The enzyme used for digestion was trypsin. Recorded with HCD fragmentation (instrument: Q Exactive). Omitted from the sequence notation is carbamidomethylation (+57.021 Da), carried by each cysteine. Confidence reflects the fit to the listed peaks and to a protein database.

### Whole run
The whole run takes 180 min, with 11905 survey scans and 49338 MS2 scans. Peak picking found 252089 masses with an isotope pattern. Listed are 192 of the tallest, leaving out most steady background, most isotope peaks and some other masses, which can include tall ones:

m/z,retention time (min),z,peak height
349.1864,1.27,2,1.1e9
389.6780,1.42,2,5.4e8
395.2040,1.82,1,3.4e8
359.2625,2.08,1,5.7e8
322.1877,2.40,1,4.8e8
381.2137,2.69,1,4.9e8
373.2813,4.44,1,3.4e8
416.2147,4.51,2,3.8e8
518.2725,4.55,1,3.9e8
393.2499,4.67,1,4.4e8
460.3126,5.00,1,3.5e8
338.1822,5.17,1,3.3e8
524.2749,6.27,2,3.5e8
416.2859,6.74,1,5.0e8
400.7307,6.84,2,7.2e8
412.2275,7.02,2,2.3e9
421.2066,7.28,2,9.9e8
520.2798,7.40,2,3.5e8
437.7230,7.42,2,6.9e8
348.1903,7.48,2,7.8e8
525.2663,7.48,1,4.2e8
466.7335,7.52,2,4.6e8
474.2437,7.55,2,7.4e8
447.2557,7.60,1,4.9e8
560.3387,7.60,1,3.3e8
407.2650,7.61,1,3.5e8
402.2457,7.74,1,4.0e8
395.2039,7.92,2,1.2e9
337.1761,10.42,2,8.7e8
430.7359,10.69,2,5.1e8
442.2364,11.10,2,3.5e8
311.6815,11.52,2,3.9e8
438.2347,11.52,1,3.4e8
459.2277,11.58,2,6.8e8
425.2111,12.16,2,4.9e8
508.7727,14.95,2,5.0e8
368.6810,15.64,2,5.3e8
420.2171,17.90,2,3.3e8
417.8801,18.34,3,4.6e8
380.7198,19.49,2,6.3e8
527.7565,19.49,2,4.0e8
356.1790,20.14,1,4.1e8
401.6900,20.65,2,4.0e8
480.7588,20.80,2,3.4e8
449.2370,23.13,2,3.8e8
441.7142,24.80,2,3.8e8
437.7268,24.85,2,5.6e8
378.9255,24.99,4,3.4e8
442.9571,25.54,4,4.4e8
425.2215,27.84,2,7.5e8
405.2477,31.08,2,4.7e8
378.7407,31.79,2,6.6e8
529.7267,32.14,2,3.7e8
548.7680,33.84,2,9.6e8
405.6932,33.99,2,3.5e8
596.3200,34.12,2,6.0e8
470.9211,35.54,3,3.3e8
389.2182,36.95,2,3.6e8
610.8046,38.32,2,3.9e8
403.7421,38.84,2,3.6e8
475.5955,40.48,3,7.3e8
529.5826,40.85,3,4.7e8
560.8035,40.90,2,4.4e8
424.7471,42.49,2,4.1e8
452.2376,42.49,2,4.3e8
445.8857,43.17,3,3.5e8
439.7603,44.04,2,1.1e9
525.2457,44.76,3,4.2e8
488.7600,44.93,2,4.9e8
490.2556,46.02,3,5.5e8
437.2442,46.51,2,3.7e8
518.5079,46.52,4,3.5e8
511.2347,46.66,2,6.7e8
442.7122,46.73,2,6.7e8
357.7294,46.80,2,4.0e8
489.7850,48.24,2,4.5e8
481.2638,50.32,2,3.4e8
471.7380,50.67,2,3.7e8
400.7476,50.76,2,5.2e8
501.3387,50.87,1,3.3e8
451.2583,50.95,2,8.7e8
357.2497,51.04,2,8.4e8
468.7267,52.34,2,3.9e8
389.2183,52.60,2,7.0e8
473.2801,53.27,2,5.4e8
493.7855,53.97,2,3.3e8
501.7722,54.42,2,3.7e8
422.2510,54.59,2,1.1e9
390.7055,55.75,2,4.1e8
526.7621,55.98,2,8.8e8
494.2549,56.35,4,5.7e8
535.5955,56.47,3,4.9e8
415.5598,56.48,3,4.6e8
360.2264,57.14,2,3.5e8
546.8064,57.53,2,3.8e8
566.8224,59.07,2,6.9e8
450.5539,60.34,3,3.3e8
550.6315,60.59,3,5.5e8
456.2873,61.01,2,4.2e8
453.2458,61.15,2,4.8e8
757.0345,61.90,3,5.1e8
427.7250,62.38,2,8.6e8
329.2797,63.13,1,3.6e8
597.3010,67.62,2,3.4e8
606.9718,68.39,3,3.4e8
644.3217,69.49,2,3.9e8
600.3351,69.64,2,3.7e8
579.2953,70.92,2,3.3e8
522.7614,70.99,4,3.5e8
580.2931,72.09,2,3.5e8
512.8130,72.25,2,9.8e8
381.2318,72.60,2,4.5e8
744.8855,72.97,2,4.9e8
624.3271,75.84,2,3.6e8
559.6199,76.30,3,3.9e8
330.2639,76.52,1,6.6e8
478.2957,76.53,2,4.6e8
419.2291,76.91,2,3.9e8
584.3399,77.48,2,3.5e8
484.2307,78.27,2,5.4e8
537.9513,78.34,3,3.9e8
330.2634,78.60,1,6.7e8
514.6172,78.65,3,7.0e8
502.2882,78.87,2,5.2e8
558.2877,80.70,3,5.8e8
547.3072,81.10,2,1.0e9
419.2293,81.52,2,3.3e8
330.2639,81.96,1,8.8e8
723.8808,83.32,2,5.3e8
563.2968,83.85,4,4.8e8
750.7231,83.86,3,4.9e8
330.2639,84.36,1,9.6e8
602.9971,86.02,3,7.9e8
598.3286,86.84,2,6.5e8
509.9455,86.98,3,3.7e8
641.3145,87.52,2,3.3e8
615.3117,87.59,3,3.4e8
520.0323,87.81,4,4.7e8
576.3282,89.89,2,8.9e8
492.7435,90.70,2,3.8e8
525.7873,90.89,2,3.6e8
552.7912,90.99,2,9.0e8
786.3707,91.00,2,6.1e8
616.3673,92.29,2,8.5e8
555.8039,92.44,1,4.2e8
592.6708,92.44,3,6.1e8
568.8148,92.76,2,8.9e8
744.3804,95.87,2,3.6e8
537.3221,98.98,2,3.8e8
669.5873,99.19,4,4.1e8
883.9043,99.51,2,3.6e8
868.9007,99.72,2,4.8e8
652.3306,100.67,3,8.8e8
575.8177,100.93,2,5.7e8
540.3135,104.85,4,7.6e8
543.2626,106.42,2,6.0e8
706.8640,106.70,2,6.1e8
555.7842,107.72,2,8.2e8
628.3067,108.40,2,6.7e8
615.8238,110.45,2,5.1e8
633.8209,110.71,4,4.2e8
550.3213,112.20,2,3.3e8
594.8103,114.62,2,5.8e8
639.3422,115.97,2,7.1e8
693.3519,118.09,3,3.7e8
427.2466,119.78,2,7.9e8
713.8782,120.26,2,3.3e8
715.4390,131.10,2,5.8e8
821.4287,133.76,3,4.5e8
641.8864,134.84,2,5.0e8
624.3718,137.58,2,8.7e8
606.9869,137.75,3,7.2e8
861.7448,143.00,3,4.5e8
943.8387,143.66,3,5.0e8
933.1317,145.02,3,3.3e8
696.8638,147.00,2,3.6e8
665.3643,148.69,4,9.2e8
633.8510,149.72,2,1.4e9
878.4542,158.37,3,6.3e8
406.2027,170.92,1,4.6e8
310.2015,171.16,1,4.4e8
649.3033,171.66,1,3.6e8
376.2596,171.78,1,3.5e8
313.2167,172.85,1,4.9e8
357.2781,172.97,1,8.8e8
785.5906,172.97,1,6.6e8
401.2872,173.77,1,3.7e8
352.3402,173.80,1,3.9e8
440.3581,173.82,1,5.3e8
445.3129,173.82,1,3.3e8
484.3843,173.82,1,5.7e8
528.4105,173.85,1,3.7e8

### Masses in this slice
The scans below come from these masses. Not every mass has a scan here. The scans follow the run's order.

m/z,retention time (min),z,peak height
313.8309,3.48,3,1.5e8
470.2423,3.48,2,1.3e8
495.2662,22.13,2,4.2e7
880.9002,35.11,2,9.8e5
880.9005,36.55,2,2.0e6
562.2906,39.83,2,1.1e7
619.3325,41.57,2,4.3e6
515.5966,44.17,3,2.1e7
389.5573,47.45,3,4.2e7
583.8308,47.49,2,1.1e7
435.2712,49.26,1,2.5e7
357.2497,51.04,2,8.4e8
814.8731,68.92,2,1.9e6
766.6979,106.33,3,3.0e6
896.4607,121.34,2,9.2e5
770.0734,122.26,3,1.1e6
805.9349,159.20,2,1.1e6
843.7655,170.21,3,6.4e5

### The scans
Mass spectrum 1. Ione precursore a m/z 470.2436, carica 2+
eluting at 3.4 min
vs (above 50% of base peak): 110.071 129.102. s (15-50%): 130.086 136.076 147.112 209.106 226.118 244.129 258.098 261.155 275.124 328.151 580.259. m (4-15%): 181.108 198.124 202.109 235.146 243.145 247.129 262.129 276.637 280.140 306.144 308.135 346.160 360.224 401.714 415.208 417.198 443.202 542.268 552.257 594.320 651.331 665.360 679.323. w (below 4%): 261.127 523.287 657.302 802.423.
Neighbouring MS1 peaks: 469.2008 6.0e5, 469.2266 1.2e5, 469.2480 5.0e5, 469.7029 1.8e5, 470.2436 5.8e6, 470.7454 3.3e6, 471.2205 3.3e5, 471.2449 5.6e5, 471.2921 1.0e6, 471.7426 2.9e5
Best candidate: HHAAYVNK
Confidence: 0.99
Ion assignments:
imm(H) 110.071
y1-18 129.102
y1-17 130.086
imm(Y) 136.076
y1 147.112
b4^2 209.106
y2-18 243.145
y2-17 244.129
a2 247.129
y2 261.155
b2 275.124
HAA internal 280.140
AAY internal 306.144
b3-18 328.151
b3 346.160
y3 360.224
y7^2 401.714
b4 417.198
HAAY internal 443.202
y4 523.287
b5 580.259
y5 594.320
a6 651.331
y6 665.360
b6 679.323
y7 802.423

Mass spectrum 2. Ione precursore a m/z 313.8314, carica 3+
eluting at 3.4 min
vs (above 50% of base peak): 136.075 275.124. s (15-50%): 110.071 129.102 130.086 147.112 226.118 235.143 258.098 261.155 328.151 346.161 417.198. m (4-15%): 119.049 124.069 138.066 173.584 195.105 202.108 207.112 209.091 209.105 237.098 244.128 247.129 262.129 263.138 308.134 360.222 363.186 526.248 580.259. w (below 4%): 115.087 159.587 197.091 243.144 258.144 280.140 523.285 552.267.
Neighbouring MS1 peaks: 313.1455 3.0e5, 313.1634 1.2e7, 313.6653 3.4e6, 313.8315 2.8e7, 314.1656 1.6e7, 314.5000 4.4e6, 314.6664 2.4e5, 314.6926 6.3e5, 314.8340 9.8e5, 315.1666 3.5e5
The same neutral mass as scan 1, at another charge and at about the same time. Recurring here: scan 1's b3, b4, b4^2, b5, y1, y2, y3 and y4.
Best candidate: HHAAYVNK
Confidence: 0.99
Ion assignments:
imm(H) 110.071
y1-18 129.102
y1-17 130.086
imm(Y) 136.075
b2^2 138.066
y1 147.112
b3^2 173.584
b4^2 209.105
YV-28 internal 235.143
y2-18 243.144
y2-17 244.128
a2 247.129
y2 261.155
YV internal 263.138
b2 275.124
HAA internal 280.140
b3-18 328.151
b3 346.161
y3 360.222
b4 417.198
y4 523.285
a5 552.267
b5 580.259

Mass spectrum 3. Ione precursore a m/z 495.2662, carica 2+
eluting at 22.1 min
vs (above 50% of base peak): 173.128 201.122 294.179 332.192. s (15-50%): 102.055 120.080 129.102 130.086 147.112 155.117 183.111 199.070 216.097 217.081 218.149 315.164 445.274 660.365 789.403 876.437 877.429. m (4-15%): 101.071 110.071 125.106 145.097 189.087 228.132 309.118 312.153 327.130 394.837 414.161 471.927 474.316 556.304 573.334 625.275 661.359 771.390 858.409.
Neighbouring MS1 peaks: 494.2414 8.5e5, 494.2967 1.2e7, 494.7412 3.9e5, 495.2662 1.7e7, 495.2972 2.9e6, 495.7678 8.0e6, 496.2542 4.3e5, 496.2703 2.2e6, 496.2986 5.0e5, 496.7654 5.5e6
Best candidate: LSESQINAK
Confidence: 0.99
Ion assignments:
imm(Q) 101.071
imm(E) 102.055
y1-18 129.102
y1-17 130.086
y1 147.112
a2 173.128
b2-18 183.111
SE-28 internal 189.087
SE-18 internal 199.070
b2 201.122
SQ internal 216.097
SE internal 217.081
y2 218.149
IN internal 228.132
b3-18 312.153
y3-17 315.164
y3 332.192
y4 445.274
y5-17 556.304
y5 573.334
y6 660.365
y7-18 771.390
y7 789.403
y8 876.437

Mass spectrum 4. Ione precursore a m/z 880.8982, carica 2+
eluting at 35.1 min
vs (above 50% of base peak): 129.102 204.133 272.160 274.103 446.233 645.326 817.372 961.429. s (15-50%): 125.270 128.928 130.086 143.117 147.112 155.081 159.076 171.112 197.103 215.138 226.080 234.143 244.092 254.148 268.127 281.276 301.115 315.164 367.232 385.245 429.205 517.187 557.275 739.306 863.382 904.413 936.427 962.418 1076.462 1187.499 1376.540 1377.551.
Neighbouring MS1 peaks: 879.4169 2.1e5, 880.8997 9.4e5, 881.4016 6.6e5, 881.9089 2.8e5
Best candidate: LGITGDQN[+0.9840]GSGDAQNQGK
Confidence: 0.98
Ion assignments:
y1-18 129.102
y1-17 130.086
a2 143.117
y1 147.112
TG internal 159.076
b2 171.112
y2 204.133
IT internal 215.138
DQ internal 244.092
GIT-18 internal 254.148
GIT internal 272.160
TGD internal 274.103
GDQ internal 301.115
y3-17 315.164
b4-18 367.232
b4 385.245
y4-17 429.205
y4 446.233
y6 645.326
y15^2 739.306
y8 817.372
y9 904.413
y10 961.429
y11 1076.462
b13 1187.499

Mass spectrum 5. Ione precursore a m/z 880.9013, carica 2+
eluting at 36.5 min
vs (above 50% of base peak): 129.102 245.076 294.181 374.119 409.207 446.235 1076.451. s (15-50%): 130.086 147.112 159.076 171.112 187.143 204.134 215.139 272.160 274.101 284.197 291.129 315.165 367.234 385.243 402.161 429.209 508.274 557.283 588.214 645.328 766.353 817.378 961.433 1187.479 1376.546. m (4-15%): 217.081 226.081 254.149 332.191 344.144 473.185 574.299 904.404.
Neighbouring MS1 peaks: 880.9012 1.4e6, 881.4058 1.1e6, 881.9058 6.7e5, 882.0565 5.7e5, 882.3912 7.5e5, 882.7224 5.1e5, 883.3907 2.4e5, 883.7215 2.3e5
The same precursor as scan 4. Recurring here: scan 4's y1, y2, y4, y6, y8, y9, y10 and y11.
Best candidate: LGITGDQN[+0.9840]GSGDAQNQGK
Confidence: 0.99
Ion assignments:
y1-18 129.102
y1-17 130.086
y1 147.112
TG internal 159.076
b2 171.112
IT-28 internal 187.143
y2 204.134
IT internal 215.139
GIT-18 internal 254.149
GIT internal 272.160
TGD internal 274.101
b3 284.197
y3-17 315.165
y3 332.191
b4-18 367.234
b4 385.243
TGDQ internal 402.161
y4-17 429.209
y4 446.235
b6 557.283
y5 574.299
y6 645.328
y8 817.378
y9 904.404
y10 961.433
y11 1076.451
y12-17 1187.479
y14 1376.546

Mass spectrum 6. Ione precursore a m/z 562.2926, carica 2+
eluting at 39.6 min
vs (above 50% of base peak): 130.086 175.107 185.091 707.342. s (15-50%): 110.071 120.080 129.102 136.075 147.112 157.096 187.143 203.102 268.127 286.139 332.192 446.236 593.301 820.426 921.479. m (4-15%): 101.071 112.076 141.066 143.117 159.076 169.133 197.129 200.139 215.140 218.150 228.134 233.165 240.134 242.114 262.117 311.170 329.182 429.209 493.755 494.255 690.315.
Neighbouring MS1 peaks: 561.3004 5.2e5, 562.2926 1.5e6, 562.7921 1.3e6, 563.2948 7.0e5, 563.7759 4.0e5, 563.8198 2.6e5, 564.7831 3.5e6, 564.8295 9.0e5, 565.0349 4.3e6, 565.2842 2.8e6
Best candidate: TTTLNFNNAK
Confidence: 0.99
Ion assignments:
imm(F) 120.080
y1-18 129.102
y1-17 130.086
y1 147.112
a2 175.107
b2-18 185.091
TL-28 internal 187.143
TL-18 internal 197.129
y2-18 200.139
b2 203.102
TL internal 215.140
y2 218.150
LN internal 228.134
NF internal 262.117
b3-18 286.139
TLN-18 internal 311.170
TLN internal 329.182
y3 332.192
y4-17 429.209
y4 446.236
y5 593.301
y6-17 690.315
y6 707.342
y7 820.426
y8 921.479

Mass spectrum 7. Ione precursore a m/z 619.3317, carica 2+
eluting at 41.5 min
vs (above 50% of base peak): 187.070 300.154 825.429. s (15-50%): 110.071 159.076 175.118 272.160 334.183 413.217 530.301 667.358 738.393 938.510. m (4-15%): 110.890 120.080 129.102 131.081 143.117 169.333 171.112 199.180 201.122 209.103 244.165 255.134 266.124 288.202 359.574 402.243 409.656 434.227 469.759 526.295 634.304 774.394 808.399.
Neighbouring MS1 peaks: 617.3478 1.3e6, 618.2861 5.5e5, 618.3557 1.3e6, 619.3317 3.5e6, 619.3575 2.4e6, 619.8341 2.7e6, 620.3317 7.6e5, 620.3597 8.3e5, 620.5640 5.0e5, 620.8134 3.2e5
Best candidate: DALISAHQNIR
Confidence: 0.99
Ion assignments:
imm(H) 110.071
a2 159.076
y1 175.118
b2 187.070
IS internal 201.122
AH internal 209.103
HQ internal 266.124
a3 272.160
y2 288.202
b3 300.154
y5^2 334.183
y3 402.243
y7^2 413.217
y8^2 469.759
y9^2 526.295
y4 530.301
y5 667.358
y6 738.393
y7-17 808.399
y7 825.429
y8 938.510

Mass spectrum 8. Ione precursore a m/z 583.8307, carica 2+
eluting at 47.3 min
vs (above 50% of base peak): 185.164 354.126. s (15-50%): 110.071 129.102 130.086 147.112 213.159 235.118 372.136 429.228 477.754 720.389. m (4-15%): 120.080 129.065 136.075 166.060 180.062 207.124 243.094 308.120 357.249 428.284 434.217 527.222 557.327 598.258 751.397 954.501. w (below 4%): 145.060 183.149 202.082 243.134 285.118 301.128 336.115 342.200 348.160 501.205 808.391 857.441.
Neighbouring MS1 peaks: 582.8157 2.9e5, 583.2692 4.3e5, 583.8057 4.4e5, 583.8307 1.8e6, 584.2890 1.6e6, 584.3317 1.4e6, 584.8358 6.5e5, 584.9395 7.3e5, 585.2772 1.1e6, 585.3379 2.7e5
Best candidate: LVPHYEAPIK
Confidence: 0.99
Ion assignments:
imm(H) 110.071
y1-18 129.102
y1-17 130.086
imm(Y) 136.075
y1 147.112
a2 185.164
PH-28 internal 207.124
b2 213.159
PH internal 235.118
HY internal 301.128
y3 357.249
y4 428.284
y7^2 429.228
y8^2 477.754
HYEA internal 501.205
PHYE internal 527.222
y5 557.327
PHYEA internal 598.258
y6 720.389
y7 857.441
y8 954.501

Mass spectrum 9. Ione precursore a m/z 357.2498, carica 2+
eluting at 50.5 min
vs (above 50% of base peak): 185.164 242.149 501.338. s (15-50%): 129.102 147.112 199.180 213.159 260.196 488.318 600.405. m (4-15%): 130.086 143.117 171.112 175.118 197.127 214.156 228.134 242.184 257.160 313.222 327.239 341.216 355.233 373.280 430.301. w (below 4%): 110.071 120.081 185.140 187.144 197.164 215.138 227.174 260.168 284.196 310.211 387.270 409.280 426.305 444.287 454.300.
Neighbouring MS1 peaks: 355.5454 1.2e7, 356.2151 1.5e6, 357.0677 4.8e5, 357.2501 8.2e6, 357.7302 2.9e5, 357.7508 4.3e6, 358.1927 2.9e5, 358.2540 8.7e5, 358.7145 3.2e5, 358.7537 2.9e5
Best candidate: IVAGLLK
Confidence: 0.99
Ion assignments:
y1-18 129.102
y1-17 130.086
VA-28 internal 143.117
y1 147.112
VA internal 171.112
a2 185.164
LL-28 internal 199.180
b2 213.159
LL internal 227.174
VAG internal 228.134
AGL internal 242.149
y2-18 242.184
y2 260.196
b3 284.196
a4 313.222
b4 341.216
AGLL internal 355.233
y3 373.280
a5 426.305
y4 430.301
b5 454.300
y5 501.338
y6 600.405

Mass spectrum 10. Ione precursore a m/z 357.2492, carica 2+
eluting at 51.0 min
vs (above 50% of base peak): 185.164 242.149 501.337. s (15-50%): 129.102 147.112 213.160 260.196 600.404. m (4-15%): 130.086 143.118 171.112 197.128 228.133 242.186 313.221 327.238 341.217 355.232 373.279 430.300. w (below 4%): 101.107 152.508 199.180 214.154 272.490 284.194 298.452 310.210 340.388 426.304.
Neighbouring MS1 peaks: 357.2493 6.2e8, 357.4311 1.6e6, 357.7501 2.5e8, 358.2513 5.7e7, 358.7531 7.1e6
Same precursor as scan 9. The peaks in common include scan 9's b3, b4, y1, y2, y3, y4, y5 and y6.
Best candidate: IVAGLLK
Confidence: 0.99
Ion assignments:
imm(K) 101.107
y1-18 129.102
y1-17 130.086
VA-28 internal 143.118
y1 147.112
VA internal 171.112
a2 185.164
b2 213.160
VAG internal 228.133
AGL internal 242.149
y2-18 242.186
y2 260.196
b3 284.194
a4 313.221
b4 341.217
AGLL internal 355.232
y3 373.279
y4 430.300
y5 501.337
y6 600.404

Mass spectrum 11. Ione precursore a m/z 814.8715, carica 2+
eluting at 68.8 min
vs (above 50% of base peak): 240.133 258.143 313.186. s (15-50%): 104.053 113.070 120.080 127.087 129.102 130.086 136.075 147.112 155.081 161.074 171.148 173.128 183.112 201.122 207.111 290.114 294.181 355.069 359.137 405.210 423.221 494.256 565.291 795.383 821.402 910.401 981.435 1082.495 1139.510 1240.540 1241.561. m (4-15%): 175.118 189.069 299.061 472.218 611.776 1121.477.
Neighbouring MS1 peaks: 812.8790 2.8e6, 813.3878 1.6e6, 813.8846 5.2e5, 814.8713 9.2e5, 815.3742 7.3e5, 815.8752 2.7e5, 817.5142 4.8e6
Best candidate: LSGMTGTADTEAAEFK
Confidence: 0.99
Ion assignments:
imm(M) 104.053
imm(F) 120.080
y1-18 129.102
y1-17 130.086
y1 147.112
GM-28 internal 161.074
a2 173.128
b2-18 183.112
GM internal 189.069
b2 201.122
b3-18 240.133
b3 258.143
GMT internal 290.114
y2 294.181
y3-18 405.210
y3 423.221
b5-18 472.218
y4 494.256
y5 565.291
y12-18^2 611.776
y7 795.383
y8 910.401
y9 981.435
y10 1082.495
y11 1139.510
y12 1240.540

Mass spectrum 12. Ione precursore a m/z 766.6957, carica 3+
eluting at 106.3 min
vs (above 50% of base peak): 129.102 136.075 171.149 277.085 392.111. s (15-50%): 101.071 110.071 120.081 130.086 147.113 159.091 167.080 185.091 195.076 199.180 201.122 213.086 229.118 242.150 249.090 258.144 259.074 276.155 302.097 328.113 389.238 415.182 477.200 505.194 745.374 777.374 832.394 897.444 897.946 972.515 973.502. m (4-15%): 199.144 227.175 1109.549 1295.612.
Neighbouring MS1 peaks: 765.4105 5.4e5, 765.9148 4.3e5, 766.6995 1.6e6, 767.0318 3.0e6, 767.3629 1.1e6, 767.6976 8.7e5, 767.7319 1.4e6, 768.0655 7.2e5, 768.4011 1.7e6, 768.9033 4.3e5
Best candidate: M[+15.9949]EDIIQAWDAHNLNNQLEK
Confidence: 0.99
Ion assignments:
imm(Q) 101.071
imm(H) 110.071
y1-18 129.102
y1-17 130.086
y1 147.113
imm(W) 159.091
II-28 internal 199.180
DI-28 internal 201.122
b2-64 213.086
II internal 227.175
DI internal 229.118
IQ internal 242.150
a2 249.090
y2-18 258.144
b2-18 259.074
y2 276.155
b2 277.085
b3-64 328.113
y3 389.238
b3 392.111
a4 477.200
b4 505.194
y6 745.374
y14-17^2 832.394
y15^2 897.444
y15^2 13C 897.946
y8 972.515
y9 1109.549
y11 1295.612

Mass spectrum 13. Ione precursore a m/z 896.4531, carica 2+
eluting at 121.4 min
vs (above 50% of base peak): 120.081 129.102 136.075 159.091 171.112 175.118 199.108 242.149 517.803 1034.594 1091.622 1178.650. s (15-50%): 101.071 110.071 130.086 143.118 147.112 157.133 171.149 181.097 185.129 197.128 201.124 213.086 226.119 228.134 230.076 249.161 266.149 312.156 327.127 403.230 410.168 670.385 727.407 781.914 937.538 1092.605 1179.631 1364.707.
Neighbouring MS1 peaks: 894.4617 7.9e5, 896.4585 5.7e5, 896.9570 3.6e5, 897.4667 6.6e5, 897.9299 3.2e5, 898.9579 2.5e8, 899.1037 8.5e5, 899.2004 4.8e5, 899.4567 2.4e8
Best candidate: unidentified

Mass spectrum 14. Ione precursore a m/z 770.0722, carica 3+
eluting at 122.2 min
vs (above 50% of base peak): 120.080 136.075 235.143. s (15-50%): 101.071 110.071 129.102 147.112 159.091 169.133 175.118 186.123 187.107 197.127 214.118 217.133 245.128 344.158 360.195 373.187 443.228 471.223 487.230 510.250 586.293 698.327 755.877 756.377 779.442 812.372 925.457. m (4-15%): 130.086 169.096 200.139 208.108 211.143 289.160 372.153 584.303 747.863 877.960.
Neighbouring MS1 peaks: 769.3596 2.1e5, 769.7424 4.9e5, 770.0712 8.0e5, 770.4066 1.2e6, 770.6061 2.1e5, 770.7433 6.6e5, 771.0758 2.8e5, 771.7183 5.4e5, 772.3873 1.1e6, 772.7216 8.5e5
Best candidate: KPYVLPVPFQNVLNGGSHAGGR at M+1
Confidence: 0.35
Other candidates: KPYVLPVPFQN[+0.9840]VLNGGSHAGGR (0.30); KPYVLPVPFQ[+0.9840]NVLNGGSHAGGR (0.15)
Ion assignments (top candidate):
imm(Q) 101.071
imm(H) 110.071
imm(F) 120.080
imm(Y) 136.075
y1 175.118
y3 289.160
y4 360.195
PFQ internal 373.187
PFQN internal 487.230
PFQNV internal 586.293
y8 698.327
y15^2 755.877
y15^2 13C 756.377
y9 812.372
y10 925.457

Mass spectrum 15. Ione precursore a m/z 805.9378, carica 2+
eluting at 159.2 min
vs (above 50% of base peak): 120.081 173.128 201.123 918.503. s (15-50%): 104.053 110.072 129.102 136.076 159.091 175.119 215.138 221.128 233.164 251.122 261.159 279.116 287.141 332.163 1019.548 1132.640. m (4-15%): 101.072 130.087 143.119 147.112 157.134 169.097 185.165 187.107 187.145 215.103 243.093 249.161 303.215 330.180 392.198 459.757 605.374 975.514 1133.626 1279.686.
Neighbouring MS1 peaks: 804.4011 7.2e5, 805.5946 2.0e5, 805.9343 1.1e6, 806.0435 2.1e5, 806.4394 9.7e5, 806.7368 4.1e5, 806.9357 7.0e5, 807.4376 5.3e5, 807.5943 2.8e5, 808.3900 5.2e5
Best candidate: SLMFLTPSELGFLR
Confidence: 0.99
Ion assignments:
imm(M) 104.053
imm(F) 120.081
a2 173.128
y1 175.119
LT-28 internal 187.145
b2 201.123
LT internal 215.138
FL-28 internal 233.164
MF-28 internal 251.122
FL internal 261.159
MF internal 279.116
b3 332.163
LMF internal 392.198
y8^2 459.757
y5 605.374
y8 918.503
y9 1019.548
y10 1132.640
y11 1279.686

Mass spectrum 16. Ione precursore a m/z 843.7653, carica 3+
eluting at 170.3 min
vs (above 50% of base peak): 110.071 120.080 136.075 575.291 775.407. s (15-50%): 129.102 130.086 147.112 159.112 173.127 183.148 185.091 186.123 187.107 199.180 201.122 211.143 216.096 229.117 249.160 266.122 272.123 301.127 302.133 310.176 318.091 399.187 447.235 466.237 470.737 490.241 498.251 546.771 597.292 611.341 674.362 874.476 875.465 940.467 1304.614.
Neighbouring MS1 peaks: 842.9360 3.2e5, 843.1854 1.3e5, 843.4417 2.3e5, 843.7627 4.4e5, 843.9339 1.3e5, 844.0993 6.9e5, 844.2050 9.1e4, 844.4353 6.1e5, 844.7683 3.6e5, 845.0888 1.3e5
Best candidate: LPSVDVTNNVSVDSDLVTVGAHYK
Confidence: 0.90
Ion assignments:
imm(H) 110.071
y1-18 129.102
y1-17 130.086
imm(Y) 136.075
y1 147.112
SV-28 internal 159.112
VT-28 internal 173.127
a2 183.148
PS internal 185.091
SV internal 187.107
VT internal 201.122
b2 211.143
TN internal 216.096
DL internal 229.117
GAH internal 266.122
HY internal 301.127
SVD internal 302.133
y2 310.176
DSD internal 318.091
PSVD internal 399.187
y3 447.235
PSVDV internal 498.251
y5 575.291
b6 611.341
y6 674.362
y7 775.407
y8 874.476
b9 940.467

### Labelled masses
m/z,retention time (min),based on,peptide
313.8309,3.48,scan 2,HHAAYVNK
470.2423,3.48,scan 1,HHAAYVNK
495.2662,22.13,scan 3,LSESQINAK
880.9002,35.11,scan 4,LGITGDQN[+0.9840]GSGDAQNQGK
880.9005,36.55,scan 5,LGITGDQN[+0.9840]GSGDAQNQGK
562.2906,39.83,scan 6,TTTLNFNNAK
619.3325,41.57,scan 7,DALISAHQNIR
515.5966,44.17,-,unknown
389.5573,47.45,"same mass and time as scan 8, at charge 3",LVPHYEAPIK
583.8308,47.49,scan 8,LVPHYEAPIK
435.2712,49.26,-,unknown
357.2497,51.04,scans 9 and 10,IVAGLLK
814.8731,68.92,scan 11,LSGMTGTADTEAAEFK
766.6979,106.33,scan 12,M[+15.9949]EDIIQAWDAHNLNNQLEK
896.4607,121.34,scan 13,unknown
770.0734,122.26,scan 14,KPYVLPVPFQNVLNGGSHAGGR at M+1 (only a guess)
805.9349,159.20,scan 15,SLMFLTPSELGFLR
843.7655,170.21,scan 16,LPSVDVTNNVSVDSDLVTVGAHYK